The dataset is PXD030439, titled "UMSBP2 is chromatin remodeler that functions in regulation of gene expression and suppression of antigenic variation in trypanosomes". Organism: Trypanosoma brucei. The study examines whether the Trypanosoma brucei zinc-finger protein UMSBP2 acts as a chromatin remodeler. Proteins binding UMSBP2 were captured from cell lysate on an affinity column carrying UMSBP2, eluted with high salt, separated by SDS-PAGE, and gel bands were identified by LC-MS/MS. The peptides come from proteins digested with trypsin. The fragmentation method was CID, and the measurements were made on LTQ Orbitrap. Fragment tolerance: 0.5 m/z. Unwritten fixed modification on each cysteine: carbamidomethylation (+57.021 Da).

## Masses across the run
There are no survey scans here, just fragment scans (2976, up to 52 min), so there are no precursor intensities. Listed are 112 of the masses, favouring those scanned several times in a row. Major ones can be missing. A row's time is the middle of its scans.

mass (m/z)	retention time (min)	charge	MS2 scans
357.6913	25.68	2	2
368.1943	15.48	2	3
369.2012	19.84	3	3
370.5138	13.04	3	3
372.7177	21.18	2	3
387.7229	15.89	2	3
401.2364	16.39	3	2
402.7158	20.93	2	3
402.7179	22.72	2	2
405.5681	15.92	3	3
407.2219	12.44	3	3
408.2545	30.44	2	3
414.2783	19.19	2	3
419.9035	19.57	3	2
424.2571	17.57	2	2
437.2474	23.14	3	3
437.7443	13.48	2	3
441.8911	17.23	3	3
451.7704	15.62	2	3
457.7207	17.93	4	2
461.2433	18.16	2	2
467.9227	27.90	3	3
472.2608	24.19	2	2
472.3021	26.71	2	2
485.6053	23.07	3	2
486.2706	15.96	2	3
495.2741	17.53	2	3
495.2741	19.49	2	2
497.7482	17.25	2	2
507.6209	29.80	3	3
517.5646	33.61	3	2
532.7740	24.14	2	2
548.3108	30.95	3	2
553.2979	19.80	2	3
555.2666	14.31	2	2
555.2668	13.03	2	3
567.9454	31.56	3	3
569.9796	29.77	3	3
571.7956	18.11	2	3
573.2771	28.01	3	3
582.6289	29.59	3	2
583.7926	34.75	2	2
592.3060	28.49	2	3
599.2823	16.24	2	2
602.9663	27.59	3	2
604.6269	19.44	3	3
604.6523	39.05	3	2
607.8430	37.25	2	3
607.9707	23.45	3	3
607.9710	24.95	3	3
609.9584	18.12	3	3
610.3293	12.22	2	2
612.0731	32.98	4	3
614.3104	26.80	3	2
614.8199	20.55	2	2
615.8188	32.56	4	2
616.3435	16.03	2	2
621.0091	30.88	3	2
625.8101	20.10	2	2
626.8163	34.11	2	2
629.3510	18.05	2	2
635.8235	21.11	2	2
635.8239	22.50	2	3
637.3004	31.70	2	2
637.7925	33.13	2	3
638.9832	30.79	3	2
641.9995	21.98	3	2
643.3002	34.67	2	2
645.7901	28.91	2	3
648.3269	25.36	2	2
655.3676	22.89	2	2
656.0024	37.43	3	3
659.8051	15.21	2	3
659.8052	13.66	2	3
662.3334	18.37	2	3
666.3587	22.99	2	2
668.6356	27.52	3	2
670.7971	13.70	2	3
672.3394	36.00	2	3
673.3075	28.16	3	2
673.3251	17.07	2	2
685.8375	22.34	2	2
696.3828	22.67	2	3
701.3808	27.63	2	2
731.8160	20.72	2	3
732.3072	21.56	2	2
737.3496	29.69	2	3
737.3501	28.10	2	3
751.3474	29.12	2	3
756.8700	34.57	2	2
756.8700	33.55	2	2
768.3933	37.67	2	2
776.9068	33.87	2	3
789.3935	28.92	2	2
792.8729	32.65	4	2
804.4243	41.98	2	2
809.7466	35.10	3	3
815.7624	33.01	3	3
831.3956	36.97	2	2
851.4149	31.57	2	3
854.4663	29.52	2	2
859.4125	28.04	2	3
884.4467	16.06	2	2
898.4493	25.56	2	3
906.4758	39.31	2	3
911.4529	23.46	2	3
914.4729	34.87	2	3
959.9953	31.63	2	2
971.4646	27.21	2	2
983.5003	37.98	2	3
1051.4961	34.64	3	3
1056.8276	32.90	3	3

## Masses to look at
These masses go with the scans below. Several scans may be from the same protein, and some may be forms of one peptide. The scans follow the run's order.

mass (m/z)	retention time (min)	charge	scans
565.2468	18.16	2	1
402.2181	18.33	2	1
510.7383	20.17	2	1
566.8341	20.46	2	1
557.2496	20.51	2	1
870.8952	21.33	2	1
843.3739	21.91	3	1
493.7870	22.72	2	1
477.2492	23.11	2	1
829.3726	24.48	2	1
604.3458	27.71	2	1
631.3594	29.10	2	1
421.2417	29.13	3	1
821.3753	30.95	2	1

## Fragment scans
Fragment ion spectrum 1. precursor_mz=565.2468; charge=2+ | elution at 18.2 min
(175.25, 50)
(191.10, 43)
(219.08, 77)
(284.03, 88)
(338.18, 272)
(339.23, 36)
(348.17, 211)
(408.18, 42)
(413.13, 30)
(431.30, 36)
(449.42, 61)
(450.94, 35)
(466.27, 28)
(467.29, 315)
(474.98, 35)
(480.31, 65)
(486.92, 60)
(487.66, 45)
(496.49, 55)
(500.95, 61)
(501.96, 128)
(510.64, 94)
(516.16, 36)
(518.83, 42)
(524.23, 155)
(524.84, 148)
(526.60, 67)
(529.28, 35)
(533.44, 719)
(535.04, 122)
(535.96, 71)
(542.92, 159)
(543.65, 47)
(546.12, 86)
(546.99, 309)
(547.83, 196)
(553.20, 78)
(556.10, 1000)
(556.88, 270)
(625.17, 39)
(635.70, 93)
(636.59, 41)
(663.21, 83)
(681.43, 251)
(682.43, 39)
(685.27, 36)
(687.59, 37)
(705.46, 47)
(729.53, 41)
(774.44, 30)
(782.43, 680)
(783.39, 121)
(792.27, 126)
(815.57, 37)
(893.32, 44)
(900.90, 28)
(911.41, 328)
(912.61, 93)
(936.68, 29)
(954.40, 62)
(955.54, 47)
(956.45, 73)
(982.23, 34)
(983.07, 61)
Potential peptides:
1. M(ox)AETDVEYR	99%
Source protein: Paraflagellar rod component (Tb08.30K1.530, Q57TU7)
Fragment annotation: {"y1": 175.25, "y2": 338.18, "y3": 467.29, "y5": 681.43, "y6": 782.43, "y7": 911.41, "b2": 219.08, "b3": 348.17, "b6": 663.21, "b7": 792.27, "y7-H2O": 893.32, "b5-H2O": 546.12, "a2": 191.10, "precursor-H2O++": 556.10, "y5 13C": 682.43, "y6 13C": 783.39, "y7 13C": 912.61}

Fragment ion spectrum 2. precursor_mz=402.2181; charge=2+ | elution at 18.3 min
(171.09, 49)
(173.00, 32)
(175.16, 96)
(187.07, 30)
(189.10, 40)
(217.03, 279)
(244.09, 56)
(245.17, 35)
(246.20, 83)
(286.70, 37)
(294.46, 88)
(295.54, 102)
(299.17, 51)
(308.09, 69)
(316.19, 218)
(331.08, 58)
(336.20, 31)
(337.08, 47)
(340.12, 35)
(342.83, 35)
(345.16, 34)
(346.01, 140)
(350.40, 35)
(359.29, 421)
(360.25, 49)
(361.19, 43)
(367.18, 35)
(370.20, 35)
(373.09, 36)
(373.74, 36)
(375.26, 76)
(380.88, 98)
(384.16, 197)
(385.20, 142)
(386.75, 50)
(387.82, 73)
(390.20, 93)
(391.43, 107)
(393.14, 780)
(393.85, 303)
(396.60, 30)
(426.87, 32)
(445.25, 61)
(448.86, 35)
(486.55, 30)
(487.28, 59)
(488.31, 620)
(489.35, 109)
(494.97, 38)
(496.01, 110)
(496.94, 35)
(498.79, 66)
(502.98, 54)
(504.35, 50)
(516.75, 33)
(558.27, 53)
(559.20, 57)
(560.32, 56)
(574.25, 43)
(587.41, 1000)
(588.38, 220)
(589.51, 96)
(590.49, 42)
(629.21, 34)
Potential peptides:
1. TDVEIAR	95%
Source protein: Paraflagellar rod component (Tb08.30K1.530, Q57TU7)
Fragment annotation: {"y1": 175.16, "y2": 246.20, "y3": 359.29, "y4": 488.31, "y5": 587.41, "y5++": 294.46, "b2": 217.03, "b3": 316.19, "b4": 445.25, "b5": 558.27, "a2": 189.10, "precursor-H2O++": 393.14, "y3 13C": 360.25, "y4 13C": 489.35, "y5 13C": 588.38}

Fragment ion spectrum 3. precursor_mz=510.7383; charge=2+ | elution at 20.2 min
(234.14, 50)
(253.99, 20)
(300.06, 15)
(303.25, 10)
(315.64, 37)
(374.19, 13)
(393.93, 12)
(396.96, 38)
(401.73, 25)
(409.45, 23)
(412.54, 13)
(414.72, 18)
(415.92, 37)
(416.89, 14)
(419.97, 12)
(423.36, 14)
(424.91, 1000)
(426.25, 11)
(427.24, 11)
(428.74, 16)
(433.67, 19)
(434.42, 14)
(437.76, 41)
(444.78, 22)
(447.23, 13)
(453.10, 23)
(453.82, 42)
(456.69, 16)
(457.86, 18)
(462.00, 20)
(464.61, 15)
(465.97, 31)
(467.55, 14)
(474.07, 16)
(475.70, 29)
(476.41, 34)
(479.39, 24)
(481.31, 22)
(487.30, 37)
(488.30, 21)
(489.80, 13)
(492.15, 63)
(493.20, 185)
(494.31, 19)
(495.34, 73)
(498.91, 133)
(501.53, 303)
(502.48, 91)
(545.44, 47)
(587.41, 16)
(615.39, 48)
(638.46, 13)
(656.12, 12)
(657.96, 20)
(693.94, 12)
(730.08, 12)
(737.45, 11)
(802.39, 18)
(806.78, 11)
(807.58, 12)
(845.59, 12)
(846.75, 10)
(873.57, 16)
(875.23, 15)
Potential peptides: no confident match

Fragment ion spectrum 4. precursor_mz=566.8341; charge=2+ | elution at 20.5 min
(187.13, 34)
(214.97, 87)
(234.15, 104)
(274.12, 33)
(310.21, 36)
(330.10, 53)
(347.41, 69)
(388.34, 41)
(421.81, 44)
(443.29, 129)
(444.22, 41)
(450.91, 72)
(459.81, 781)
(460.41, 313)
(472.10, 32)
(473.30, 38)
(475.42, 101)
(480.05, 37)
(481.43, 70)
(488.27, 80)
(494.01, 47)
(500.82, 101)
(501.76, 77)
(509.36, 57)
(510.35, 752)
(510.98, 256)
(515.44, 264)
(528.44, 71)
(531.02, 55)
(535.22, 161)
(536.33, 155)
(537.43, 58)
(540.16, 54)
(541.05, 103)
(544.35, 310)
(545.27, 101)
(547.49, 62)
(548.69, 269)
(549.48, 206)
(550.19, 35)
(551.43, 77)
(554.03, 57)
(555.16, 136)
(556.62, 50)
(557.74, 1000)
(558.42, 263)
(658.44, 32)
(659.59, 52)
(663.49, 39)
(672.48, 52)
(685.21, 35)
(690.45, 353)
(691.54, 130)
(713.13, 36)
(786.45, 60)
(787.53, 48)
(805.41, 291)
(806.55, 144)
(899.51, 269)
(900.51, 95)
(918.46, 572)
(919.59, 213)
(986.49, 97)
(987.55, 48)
Potential peptides:
1. ITLDKSQISK	99%
Source protein: Paraflagellar rod component (Tb08.30K1.530, Q57TU7)
Fragment annotation: {"y2": 234.15, "y4": 475.42, "y6": 690.45, "y7": 805.41, "y8": 918.46, "y8++": 459.81, "y9++": 510.35, "b4": 443.29, "b6": 658.44, "b7": 786.45, "b8": 899.51, "b9": 986.49, "y6-H2O": 672.48, "b3-H2O": 310.21, "a2": 187.13, "precursor-H2O++": 557.74, "b4 13C": 444.22, "y6 13C": 691.54, "y7 13C": 806.55, "y8 13C": 919.59, "b9 13C": 987.55}

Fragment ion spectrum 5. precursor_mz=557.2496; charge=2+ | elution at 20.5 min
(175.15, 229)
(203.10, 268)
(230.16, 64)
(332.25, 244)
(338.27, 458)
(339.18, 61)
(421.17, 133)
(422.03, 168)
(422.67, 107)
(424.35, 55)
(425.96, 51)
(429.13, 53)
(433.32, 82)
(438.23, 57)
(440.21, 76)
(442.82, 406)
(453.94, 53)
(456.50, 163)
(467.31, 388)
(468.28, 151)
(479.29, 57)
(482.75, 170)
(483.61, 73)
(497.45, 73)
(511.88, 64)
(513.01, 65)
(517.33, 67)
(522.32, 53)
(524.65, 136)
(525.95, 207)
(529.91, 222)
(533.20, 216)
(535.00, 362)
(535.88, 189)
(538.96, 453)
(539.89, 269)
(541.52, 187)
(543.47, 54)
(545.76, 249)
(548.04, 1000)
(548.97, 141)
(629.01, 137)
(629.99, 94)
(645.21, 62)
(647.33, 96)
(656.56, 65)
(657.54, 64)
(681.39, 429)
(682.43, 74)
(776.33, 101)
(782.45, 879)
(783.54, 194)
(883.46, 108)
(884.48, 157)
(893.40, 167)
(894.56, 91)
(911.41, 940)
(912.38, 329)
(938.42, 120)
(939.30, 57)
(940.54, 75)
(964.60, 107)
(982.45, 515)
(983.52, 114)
Against scan 1, the neutral mass is about 15.99 Da lighter. Shared peaks include scan 1's y2, y3, y5, y6 and y7. Moved by the same mass: that scan's b2 to 203.10, b3 to 332.25, b6 to 647.33, b7 to 776.33.
Potential peptides:
1. MAETDVEYR	99%
Source protein: Paraflagellar rod component (Tb08.30K1.530, Q57TU7)
Fragment annotation: {"y2": 338.27, "y3": 467.31, "y5": 681.39, "y6": 782.45, "y7": 911.41, "y7++": 456.50, "y8": 982.45, "b2": 203.10, "b3": 332.25, "b4": 433.32, "b6": 647.33, "b7": 776.33, "y7-H2O": 893.40, "y1 or a2": 175.15, "precursor-H2O++": 548.04, "y3 13C": 468.28, "y5 13C": 682.43, "y6 13C": 783.54, "y7-H2O 13C": 894.56, "y7 13C": 912.38, "y8 13C": 983.52}

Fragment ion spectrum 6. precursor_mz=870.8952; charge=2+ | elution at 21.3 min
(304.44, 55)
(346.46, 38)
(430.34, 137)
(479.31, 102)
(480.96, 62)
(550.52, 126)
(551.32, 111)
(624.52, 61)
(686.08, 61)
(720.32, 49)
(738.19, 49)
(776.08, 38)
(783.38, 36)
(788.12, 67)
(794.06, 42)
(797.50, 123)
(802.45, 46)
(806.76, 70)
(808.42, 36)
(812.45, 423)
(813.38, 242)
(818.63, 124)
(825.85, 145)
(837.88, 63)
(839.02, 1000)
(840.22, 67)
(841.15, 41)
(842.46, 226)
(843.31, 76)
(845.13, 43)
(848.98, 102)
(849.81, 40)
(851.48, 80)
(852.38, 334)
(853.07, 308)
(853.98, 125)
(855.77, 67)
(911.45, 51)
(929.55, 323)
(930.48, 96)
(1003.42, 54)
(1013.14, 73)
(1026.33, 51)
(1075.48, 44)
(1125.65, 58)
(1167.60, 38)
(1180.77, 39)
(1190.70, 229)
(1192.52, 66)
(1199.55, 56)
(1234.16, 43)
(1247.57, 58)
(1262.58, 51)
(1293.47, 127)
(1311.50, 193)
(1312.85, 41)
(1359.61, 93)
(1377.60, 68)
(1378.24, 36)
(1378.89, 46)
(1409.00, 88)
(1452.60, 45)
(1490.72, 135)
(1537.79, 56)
Potential peptides:
1. HLLDAM(ox)DSPEGEPEGK	99%
Source protein: Paraflagellar rod component (Tb08.30K1.530, Q57TU7)
Fragment annotation: {"y4": 430.34, "y8": 842.46, "y9": 929.55, "y12": 1262.58, "y13": 1377.60, "y14": 1490.72, "y15++": 802.45, "b4": 479.31, "b5": 550.52, "b7": 812.45, "b10": 1125.65, "b12": 1311.50, "b14": 1537.79, "y9-H2O": 911.45, "y13-H2O": 1359.61, "b7 13C": 813.38, "y8 13C": 843.31, "y9 13C": 930.48}

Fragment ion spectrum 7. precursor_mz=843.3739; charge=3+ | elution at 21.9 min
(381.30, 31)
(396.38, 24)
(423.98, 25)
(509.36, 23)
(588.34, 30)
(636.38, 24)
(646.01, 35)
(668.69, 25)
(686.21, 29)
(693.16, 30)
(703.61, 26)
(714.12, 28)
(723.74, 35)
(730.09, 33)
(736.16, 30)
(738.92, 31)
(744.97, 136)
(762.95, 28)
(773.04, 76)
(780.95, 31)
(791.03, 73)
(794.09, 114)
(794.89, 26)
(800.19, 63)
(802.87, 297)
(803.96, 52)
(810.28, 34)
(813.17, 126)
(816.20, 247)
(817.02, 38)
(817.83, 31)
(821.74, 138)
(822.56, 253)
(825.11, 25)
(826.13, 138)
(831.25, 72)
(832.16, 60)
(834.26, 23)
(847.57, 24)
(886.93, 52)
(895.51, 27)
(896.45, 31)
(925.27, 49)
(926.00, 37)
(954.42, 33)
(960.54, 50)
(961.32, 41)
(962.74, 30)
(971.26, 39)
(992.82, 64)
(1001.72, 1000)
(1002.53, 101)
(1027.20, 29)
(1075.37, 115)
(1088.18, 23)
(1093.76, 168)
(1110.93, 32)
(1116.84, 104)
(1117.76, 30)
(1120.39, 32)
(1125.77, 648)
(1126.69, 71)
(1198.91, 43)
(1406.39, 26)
Potential peptides:
1. MM(ox)TM(ox)PDADGAADSNKGSLDTGSVPK	60%
2. M(ox)MTM(ox)PDADGAADSNKGSLDTGSVPK	30%
3. M(ox)M(ox)TMPDADGAADSNKGSLDTGSVPK	10%
Source protein: Paraflagellar rod component (Tb08.30K1.530, Q57TU7)
Fragment annotation for the leading candidate: {"y6": 588.34, "y8": 816.20, "y10": 960.54, "y17++": 802.87, "y19++": 895.51, "y21++": 1001.72, "y22++": 1075.37, "y23++": 1125.77, "b7": 810.28, "b8": 925.27, "b16++": 813.17, "b22++": 1093.76, "y23-H2O+++ or y23-NH3+++": 744.97, "y23-H2O++ or y23-NH3++": 1116.84, "y8 13C": 817.02}

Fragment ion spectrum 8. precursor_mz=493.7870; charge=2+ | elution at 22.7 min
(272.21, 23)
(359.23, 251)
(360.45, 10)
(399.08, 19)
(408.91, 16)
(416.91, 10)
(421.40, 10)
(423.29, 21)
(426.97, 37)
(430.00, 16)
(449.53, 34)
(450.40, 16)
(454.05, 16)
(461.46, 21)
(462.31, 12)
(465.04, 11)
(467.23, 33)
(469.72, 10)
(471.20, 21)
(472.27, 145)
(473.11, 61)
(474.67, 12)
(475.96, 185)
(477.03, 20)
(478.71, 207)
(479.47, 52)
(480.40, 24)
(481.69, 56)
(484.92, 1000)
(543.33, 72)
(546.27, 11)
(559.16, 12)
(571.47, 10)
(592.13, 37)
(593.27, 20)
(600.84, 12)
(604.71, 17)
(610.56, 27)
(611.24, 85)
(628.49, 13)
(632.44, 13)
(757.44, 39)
Potential peptides:
1. QTTLAISPR	99%
Source protein: Paraflagellar rod component (Tb08.30K1.530, Q57TU7)
Fragment annotation: {"y2": 272.21, "y3": 359.23, "y4": 472.27, "y5": 543.33, "y7": 757.44, "b6-NH3": 611.24, "precursor-H2O++": 484.92, "y4 13C": 473.11}

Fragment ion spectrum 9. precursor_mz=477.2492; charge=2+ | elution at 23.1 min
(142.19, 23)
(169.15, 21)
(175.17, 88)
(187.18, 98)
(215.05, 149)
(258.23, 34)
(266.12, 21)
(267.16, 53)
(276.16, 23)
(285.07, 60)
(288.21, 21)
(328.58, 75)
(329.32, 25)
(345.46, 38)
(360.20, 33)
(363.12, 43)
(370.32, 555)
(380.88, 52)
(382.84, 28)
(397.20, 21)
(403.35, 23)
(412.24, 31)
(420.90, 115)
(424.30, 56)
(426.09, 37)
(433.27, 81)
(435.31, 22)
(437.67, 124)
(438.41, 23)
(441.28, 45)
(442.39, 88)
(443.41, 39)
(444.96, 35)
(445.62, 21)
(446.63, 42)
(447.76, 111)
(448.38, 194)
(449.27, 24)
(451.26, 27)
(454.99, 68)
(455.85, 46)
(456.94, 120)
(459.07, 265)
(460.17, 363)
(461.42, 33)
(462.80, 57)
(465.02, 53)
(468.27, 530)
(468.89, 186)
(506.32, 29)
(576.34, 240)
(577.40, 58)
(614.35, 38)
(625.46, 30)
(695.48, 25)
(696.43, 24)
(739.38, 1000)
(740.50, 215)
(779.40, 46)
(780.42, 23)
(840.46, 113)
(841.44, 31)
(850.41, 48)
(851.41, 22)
Potential peptides:
1. LTYQCLR	99%
Source protein: Paraflagellar rod component (Tb08.30K1.530, Q57TU7)
Fragment annotation: {"y1": 175.17, "y2": 288.21, "y3": 448.38, "y4": 576.34, "y5": 739.38, "y5++": 370.32, "y6": 840.46, "y6++": 420.90, "b2": 215.05, "b4": 506.32, "b6": 779.40, "b3-H2O": 360.20, "a2": 187.18, "precursor-H2O++": 468.27, "y3 13C": 449.27, "y4 13C": 577.40, "y5 13C": 740.50, "b6 13C": 780.42, "y6 13C": 841.44}

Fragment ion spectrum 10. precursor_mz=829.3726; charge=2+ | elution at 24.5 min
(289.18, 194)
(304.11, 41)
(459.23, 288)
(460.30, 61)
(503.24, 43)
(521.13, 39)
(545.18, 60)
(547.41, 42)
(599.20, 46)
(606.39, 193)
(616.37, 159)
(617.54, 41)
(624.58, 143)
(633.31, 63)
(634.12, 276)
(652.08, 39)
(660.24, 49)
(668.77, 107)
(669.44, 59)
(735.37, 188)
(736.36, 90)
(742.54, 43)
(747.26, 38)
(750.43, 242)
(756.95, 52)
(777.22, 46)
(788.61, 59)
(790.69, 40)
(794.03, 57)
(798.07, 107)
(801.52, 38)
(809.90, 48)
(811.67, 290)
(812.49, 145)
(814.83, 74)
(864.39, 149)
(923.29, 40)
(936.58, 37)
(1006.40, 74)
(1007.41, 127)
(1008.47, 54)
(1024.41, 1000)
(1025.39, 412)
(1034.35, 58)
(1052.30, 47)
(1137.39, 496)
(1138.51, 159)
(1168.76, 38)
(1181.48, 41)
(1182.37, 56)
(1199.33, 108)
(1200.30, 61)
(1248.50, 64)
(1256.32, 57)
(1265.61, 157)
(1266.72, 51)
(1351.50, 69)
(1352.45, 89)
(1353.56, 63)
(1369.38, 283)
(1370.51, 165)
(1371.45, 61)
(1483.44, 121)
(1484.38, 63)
Potential peptides:
1. ASYAQICEEM(ox)GINR	99%
Source protein: Paraflagellar rod component (Tb08.30K1.530, Q57TU7)
Fragment annotation: {"y2": 289.18, "y4": 459.23, "y6": 735.37, "y7": 864.39, "y8": 1024.41, "y9": 1137.39, "y10": 1265.61, "y10++": 633.31, "y11++": 668.77, "y12++": 750.43, "b5": 521.13, "b6": 634.12, "b8": 923.29, "b9": 1052.30, "b10": 1199.33, "b11": 1256.32, "b12": 1369.38, "b13": 1483.44, "y8-H2O": 1006.40, "y8-NH3": 1007.41, "y10-NH3": 1248.50, "b3-H2O": 304.11, "b5-H2O": 503.24, "b6-H2O": 616.37, "b7-NH3": 777.22, "b9-H2O": 1034.35, "b10-H2O": 1181.48, "b10-NH3": 1182.37, "b12-H2O": 1351.50, "b12-NH3": 1352.45, "y5 or a6": 606.39, "y4 13C": 460.30, "b6-H2O 13C": 617.54, "y6 13C": 736.36, "y8-NH3 13C": 1008.47, "y8 13C": 1025.39, "y9 13C": 1138.51, "b10 13C": 1200.30, "y10 13C": 1266.72, "b12-NH3 13C": 1353.56, "b12 13C": 1370.51, "b13 13C": 1484.38}

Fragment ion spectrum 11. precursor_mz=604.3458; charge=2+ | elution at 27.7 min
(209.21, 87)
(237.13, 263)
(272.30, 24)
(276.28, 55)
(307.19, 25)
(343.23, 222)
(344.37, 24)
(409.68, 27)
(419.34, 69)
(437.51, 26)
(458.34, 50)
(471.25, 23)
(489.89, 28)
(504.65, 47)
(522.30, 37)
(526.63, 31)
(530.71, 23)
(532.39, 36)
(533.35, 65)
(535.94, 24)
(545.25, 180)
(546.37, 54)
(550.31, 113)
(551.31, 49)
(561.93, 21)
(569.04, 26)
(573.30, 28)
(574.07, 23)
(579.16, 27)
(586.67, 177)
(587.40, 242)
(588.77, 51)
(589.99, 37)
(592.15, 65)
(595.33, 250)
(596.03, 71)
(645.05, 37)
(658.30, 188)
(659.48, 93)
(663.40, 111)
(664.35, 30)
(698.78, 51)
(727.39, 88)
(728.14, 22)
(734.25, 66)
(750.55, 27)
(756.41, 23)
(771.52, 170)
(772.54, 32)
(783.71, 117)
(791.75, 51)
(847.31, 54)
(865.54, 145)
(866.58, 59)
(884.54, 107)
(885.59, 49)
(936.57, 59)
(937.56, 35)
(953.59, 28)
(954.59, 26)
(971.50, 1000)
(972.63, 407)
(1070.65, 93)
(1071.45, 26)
Potential peptides:
1. HVSLLLSDAPR	99%
Source protein: Paraflagellar rod component (Tb08.30K1.530, Q57TU7)
Fragment annotation: {"y2": 272.30, "y3": 343.23, "y4": 458.34, "y5": 545.25, "y6": 658.30, "y7": 771.52, "y8": 884.54, "y9": 971.50, "y10": 1070.65, "b2": 237.13, "b5": 550.31, "b6": 663.40, "b7": 750.55, "b8": 865.54, "b9": 936.57, "y9-H2O": 953.59, "b4-H2O": 419.34, "b5-H2O": 532.39, "a2": 209.21, "a5": 522.30, "precursor-H2O++": 595.33, "y5 13C": 546.37, "b5 13C": 551.31, "y6 13C": 659.48, "b6 13C": 664.35, "y7 13C": 772.54, "y8 13C": 885.59, "b9 13C": 937.56, "y9 13C": 972.63, "y10 13C": 1071.45}

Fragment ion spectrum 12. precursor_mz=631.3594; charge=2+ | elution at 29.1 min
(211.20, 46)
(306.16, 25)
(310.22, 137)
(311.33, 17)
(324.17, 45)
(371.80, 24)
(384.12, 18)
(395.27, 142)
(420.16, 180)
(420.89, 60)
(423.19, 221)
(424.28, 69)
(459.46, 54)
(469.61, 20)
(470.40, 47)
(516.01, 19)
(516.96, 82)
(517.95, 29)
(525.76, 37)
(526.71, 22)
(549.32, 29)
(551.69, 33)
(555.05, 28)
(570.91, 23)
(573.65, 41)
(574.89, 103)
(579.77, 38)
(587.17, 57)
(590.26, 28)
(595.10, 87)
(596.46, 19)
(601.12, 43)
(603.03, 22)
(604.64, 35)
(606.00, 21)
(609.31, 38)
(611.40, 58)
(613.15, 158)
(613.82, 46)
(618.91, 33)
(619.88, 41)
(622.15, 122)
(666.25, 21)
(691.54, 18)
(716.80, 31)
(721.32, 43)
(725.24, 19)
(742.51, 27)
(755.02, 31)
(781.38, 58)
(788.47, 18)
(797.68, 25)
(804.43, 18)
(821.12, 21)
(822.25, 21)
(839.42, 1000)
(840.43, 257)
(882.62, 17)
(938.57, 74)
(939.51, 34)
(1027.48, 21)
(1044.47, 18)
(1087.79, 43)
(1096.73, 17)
Potential peptides:
1. LPIVPPADFHR	99%
Source protein: Paraflagellar rod component (Tb08.30K1.530, Q57TU7)
Fragment annotation: {"y3": 459.46, "y6": 742.51, "y6++": 371.80, "y7": 839.42, "y7++": 420.16, "y8": 938.57, "y10++": 574.89, "b2": 211.20, "b3": 324.17, "b4": 423.19, "b10": 1087.79, "b3-H2O": 306.16, "a4": 395.27, "precursor-H2O++": 622.15, "b4 13C": 424.28, "y7 13C": 840.43, "y8 13C": 939.51}

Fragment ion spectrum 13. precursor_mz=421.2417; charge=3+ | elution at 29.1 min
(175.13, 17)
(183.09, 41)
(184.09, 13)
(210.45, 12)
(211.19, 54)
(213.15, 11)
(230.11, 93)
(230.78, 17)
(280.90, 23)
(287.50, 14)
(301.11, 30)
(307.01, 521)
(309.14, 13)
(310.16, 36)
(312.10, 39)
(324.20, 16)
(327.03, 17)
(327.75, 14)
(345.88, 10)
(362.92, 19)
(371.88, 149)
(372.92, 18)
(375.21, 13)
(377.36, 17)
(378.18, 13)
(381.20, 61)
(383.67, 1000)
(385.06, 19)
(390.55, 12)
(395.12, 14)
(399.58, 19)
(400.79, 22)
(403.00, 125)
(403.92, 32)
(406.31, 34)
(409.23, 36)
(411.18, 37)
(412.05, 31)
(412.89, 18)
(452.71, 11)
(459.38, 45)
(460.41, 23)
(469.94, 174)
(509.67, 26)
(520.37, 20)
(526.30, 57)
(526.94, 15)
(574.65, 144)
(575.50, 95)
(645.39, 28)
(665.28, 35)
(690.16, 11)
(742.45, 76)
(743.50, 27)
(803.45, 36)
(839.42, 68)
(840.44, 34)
Same neutral mass as scan 12, in a different charge state and at about the same time. Recurring here: that scan's b2, y3, y6, y6++ and y7.
Potential peptides:
1. LPIVPPADFHR	99%
Source protein: Paraflagellar rod component (Tb08.30K1.530, Q57TU7)
Fragment annotation: {"y2": 312.10, "y3": 459.38, "y3++": 230.11, "y5": 645.39, "y6": 742.45, "y6++": 371.88, "y7": 839.42, "y8++": 469.94, "y9++": 526.30, "y10+++": 383.67, "b2": 211.19, "b8": 803.45, "a2": 183.09, "y10++ or y4": 574.65, "y6 13C": 743.50, "y7 13C": 840.44}

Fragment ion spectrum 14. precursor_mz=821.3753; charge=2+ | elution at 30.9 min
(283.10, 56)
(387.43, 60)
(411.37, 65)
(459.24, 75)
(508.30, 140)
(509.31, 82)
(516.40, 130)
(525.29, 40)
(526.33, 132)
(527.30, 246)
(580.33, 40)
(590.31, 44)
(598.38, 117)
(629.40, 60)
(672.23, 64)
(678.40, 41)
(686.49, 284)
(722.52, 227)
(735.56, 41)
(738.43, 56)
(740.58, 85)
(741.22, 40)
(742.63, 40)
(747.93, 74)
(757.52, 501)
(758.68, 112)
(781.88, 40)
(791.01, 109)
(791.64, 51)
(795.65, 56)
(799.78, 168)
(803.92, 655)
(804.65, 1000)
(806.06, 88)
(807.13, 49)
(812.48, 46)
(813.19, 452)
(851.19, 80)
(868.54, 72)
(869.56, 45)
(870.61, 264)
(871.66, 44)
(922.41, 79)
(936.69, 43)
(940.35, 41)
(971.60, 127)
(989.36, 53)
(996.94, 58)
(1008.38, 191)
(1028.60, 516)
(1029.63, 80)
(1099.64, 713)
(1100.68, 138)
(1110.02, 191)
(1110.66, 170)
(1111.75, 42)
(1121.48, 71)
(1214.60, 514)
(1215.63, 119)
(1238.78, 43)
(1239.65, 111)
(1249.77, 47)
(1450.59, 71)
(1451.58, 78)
Against scan 10, the neutral mass is about 15.99 Da lighter. Shared peaks include that scan's y4. Moved by the same mass, divided by the ion's charge: that scan's y8 to 1008.38, y9 to 1121.48, y12++ to 742.63.
Potential peptides:
1. ASYAQICEEMGINR	90%
Source protein: Paraflagellar rod component (Tb08.30K1.530, Q57TU7)
Fragment annotation: {"y4": 459.24, "y5": 590.31, "y8": 1008.38, "y9": 1121.48, "y12++": 742.63, "b13-NH3": 1450.59, "precursor-H2O++": 812.48, "precursor-NH3++": 813.19, "b13-NH3 13C": 1451.58}

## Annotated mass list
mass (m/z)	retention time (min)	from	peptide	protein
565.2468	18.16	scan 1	M(ox)AETDVEYR	Tb08.30K1.530
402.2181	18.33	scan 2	TDVEIAR	Tb08.30K1.530
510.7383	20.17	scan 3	no label	-
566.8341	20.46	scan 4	ITLDKSQISK	Tb08.30K1.530
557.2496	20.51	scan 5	MAETDVEYR	Tb08.30K1.530
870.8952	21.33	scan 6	HLLDAM(ox)DSPEGEPEGK	Tb08.30K1.530
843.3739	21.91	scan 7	MM(ox)TM(ox)PDADGAADSNKGSLDTGSVPK (site uncertain)	Tb08.30K1.530
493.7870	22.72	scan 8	QTTLAISPR	Tb08.30K1.530
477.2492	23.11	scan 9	LTYQCLR	Tb08.30K1.530
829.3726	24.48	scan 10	ASYAQICEEM(ox)GINR	Tb08.30K1.530
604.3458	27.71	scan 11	HVSLLLSDAPR	Tb08.30K1.530
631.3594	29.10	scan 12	LPIVPPADFHR	Tb08.30K1.530
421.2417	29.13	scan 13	LPIVPPADFHR	Tb08.30K1.530
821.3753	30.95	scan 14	ASYAQICEEMGINR	Tb08.30K1.530

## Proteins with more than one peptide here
- Scans 1, 2, 4, 5, 6, 7, 8, 9, 10, 11, 12, 13 and 14: 10 peptides of Paraflagellar rod component (Tb08.30K1.530, Q57TU7). These scans cover residues 21-34, 37-47, 242-248, 250-258, 266-281, 312-322, 368-374, 476-484 and 563-597 of its 607 residues.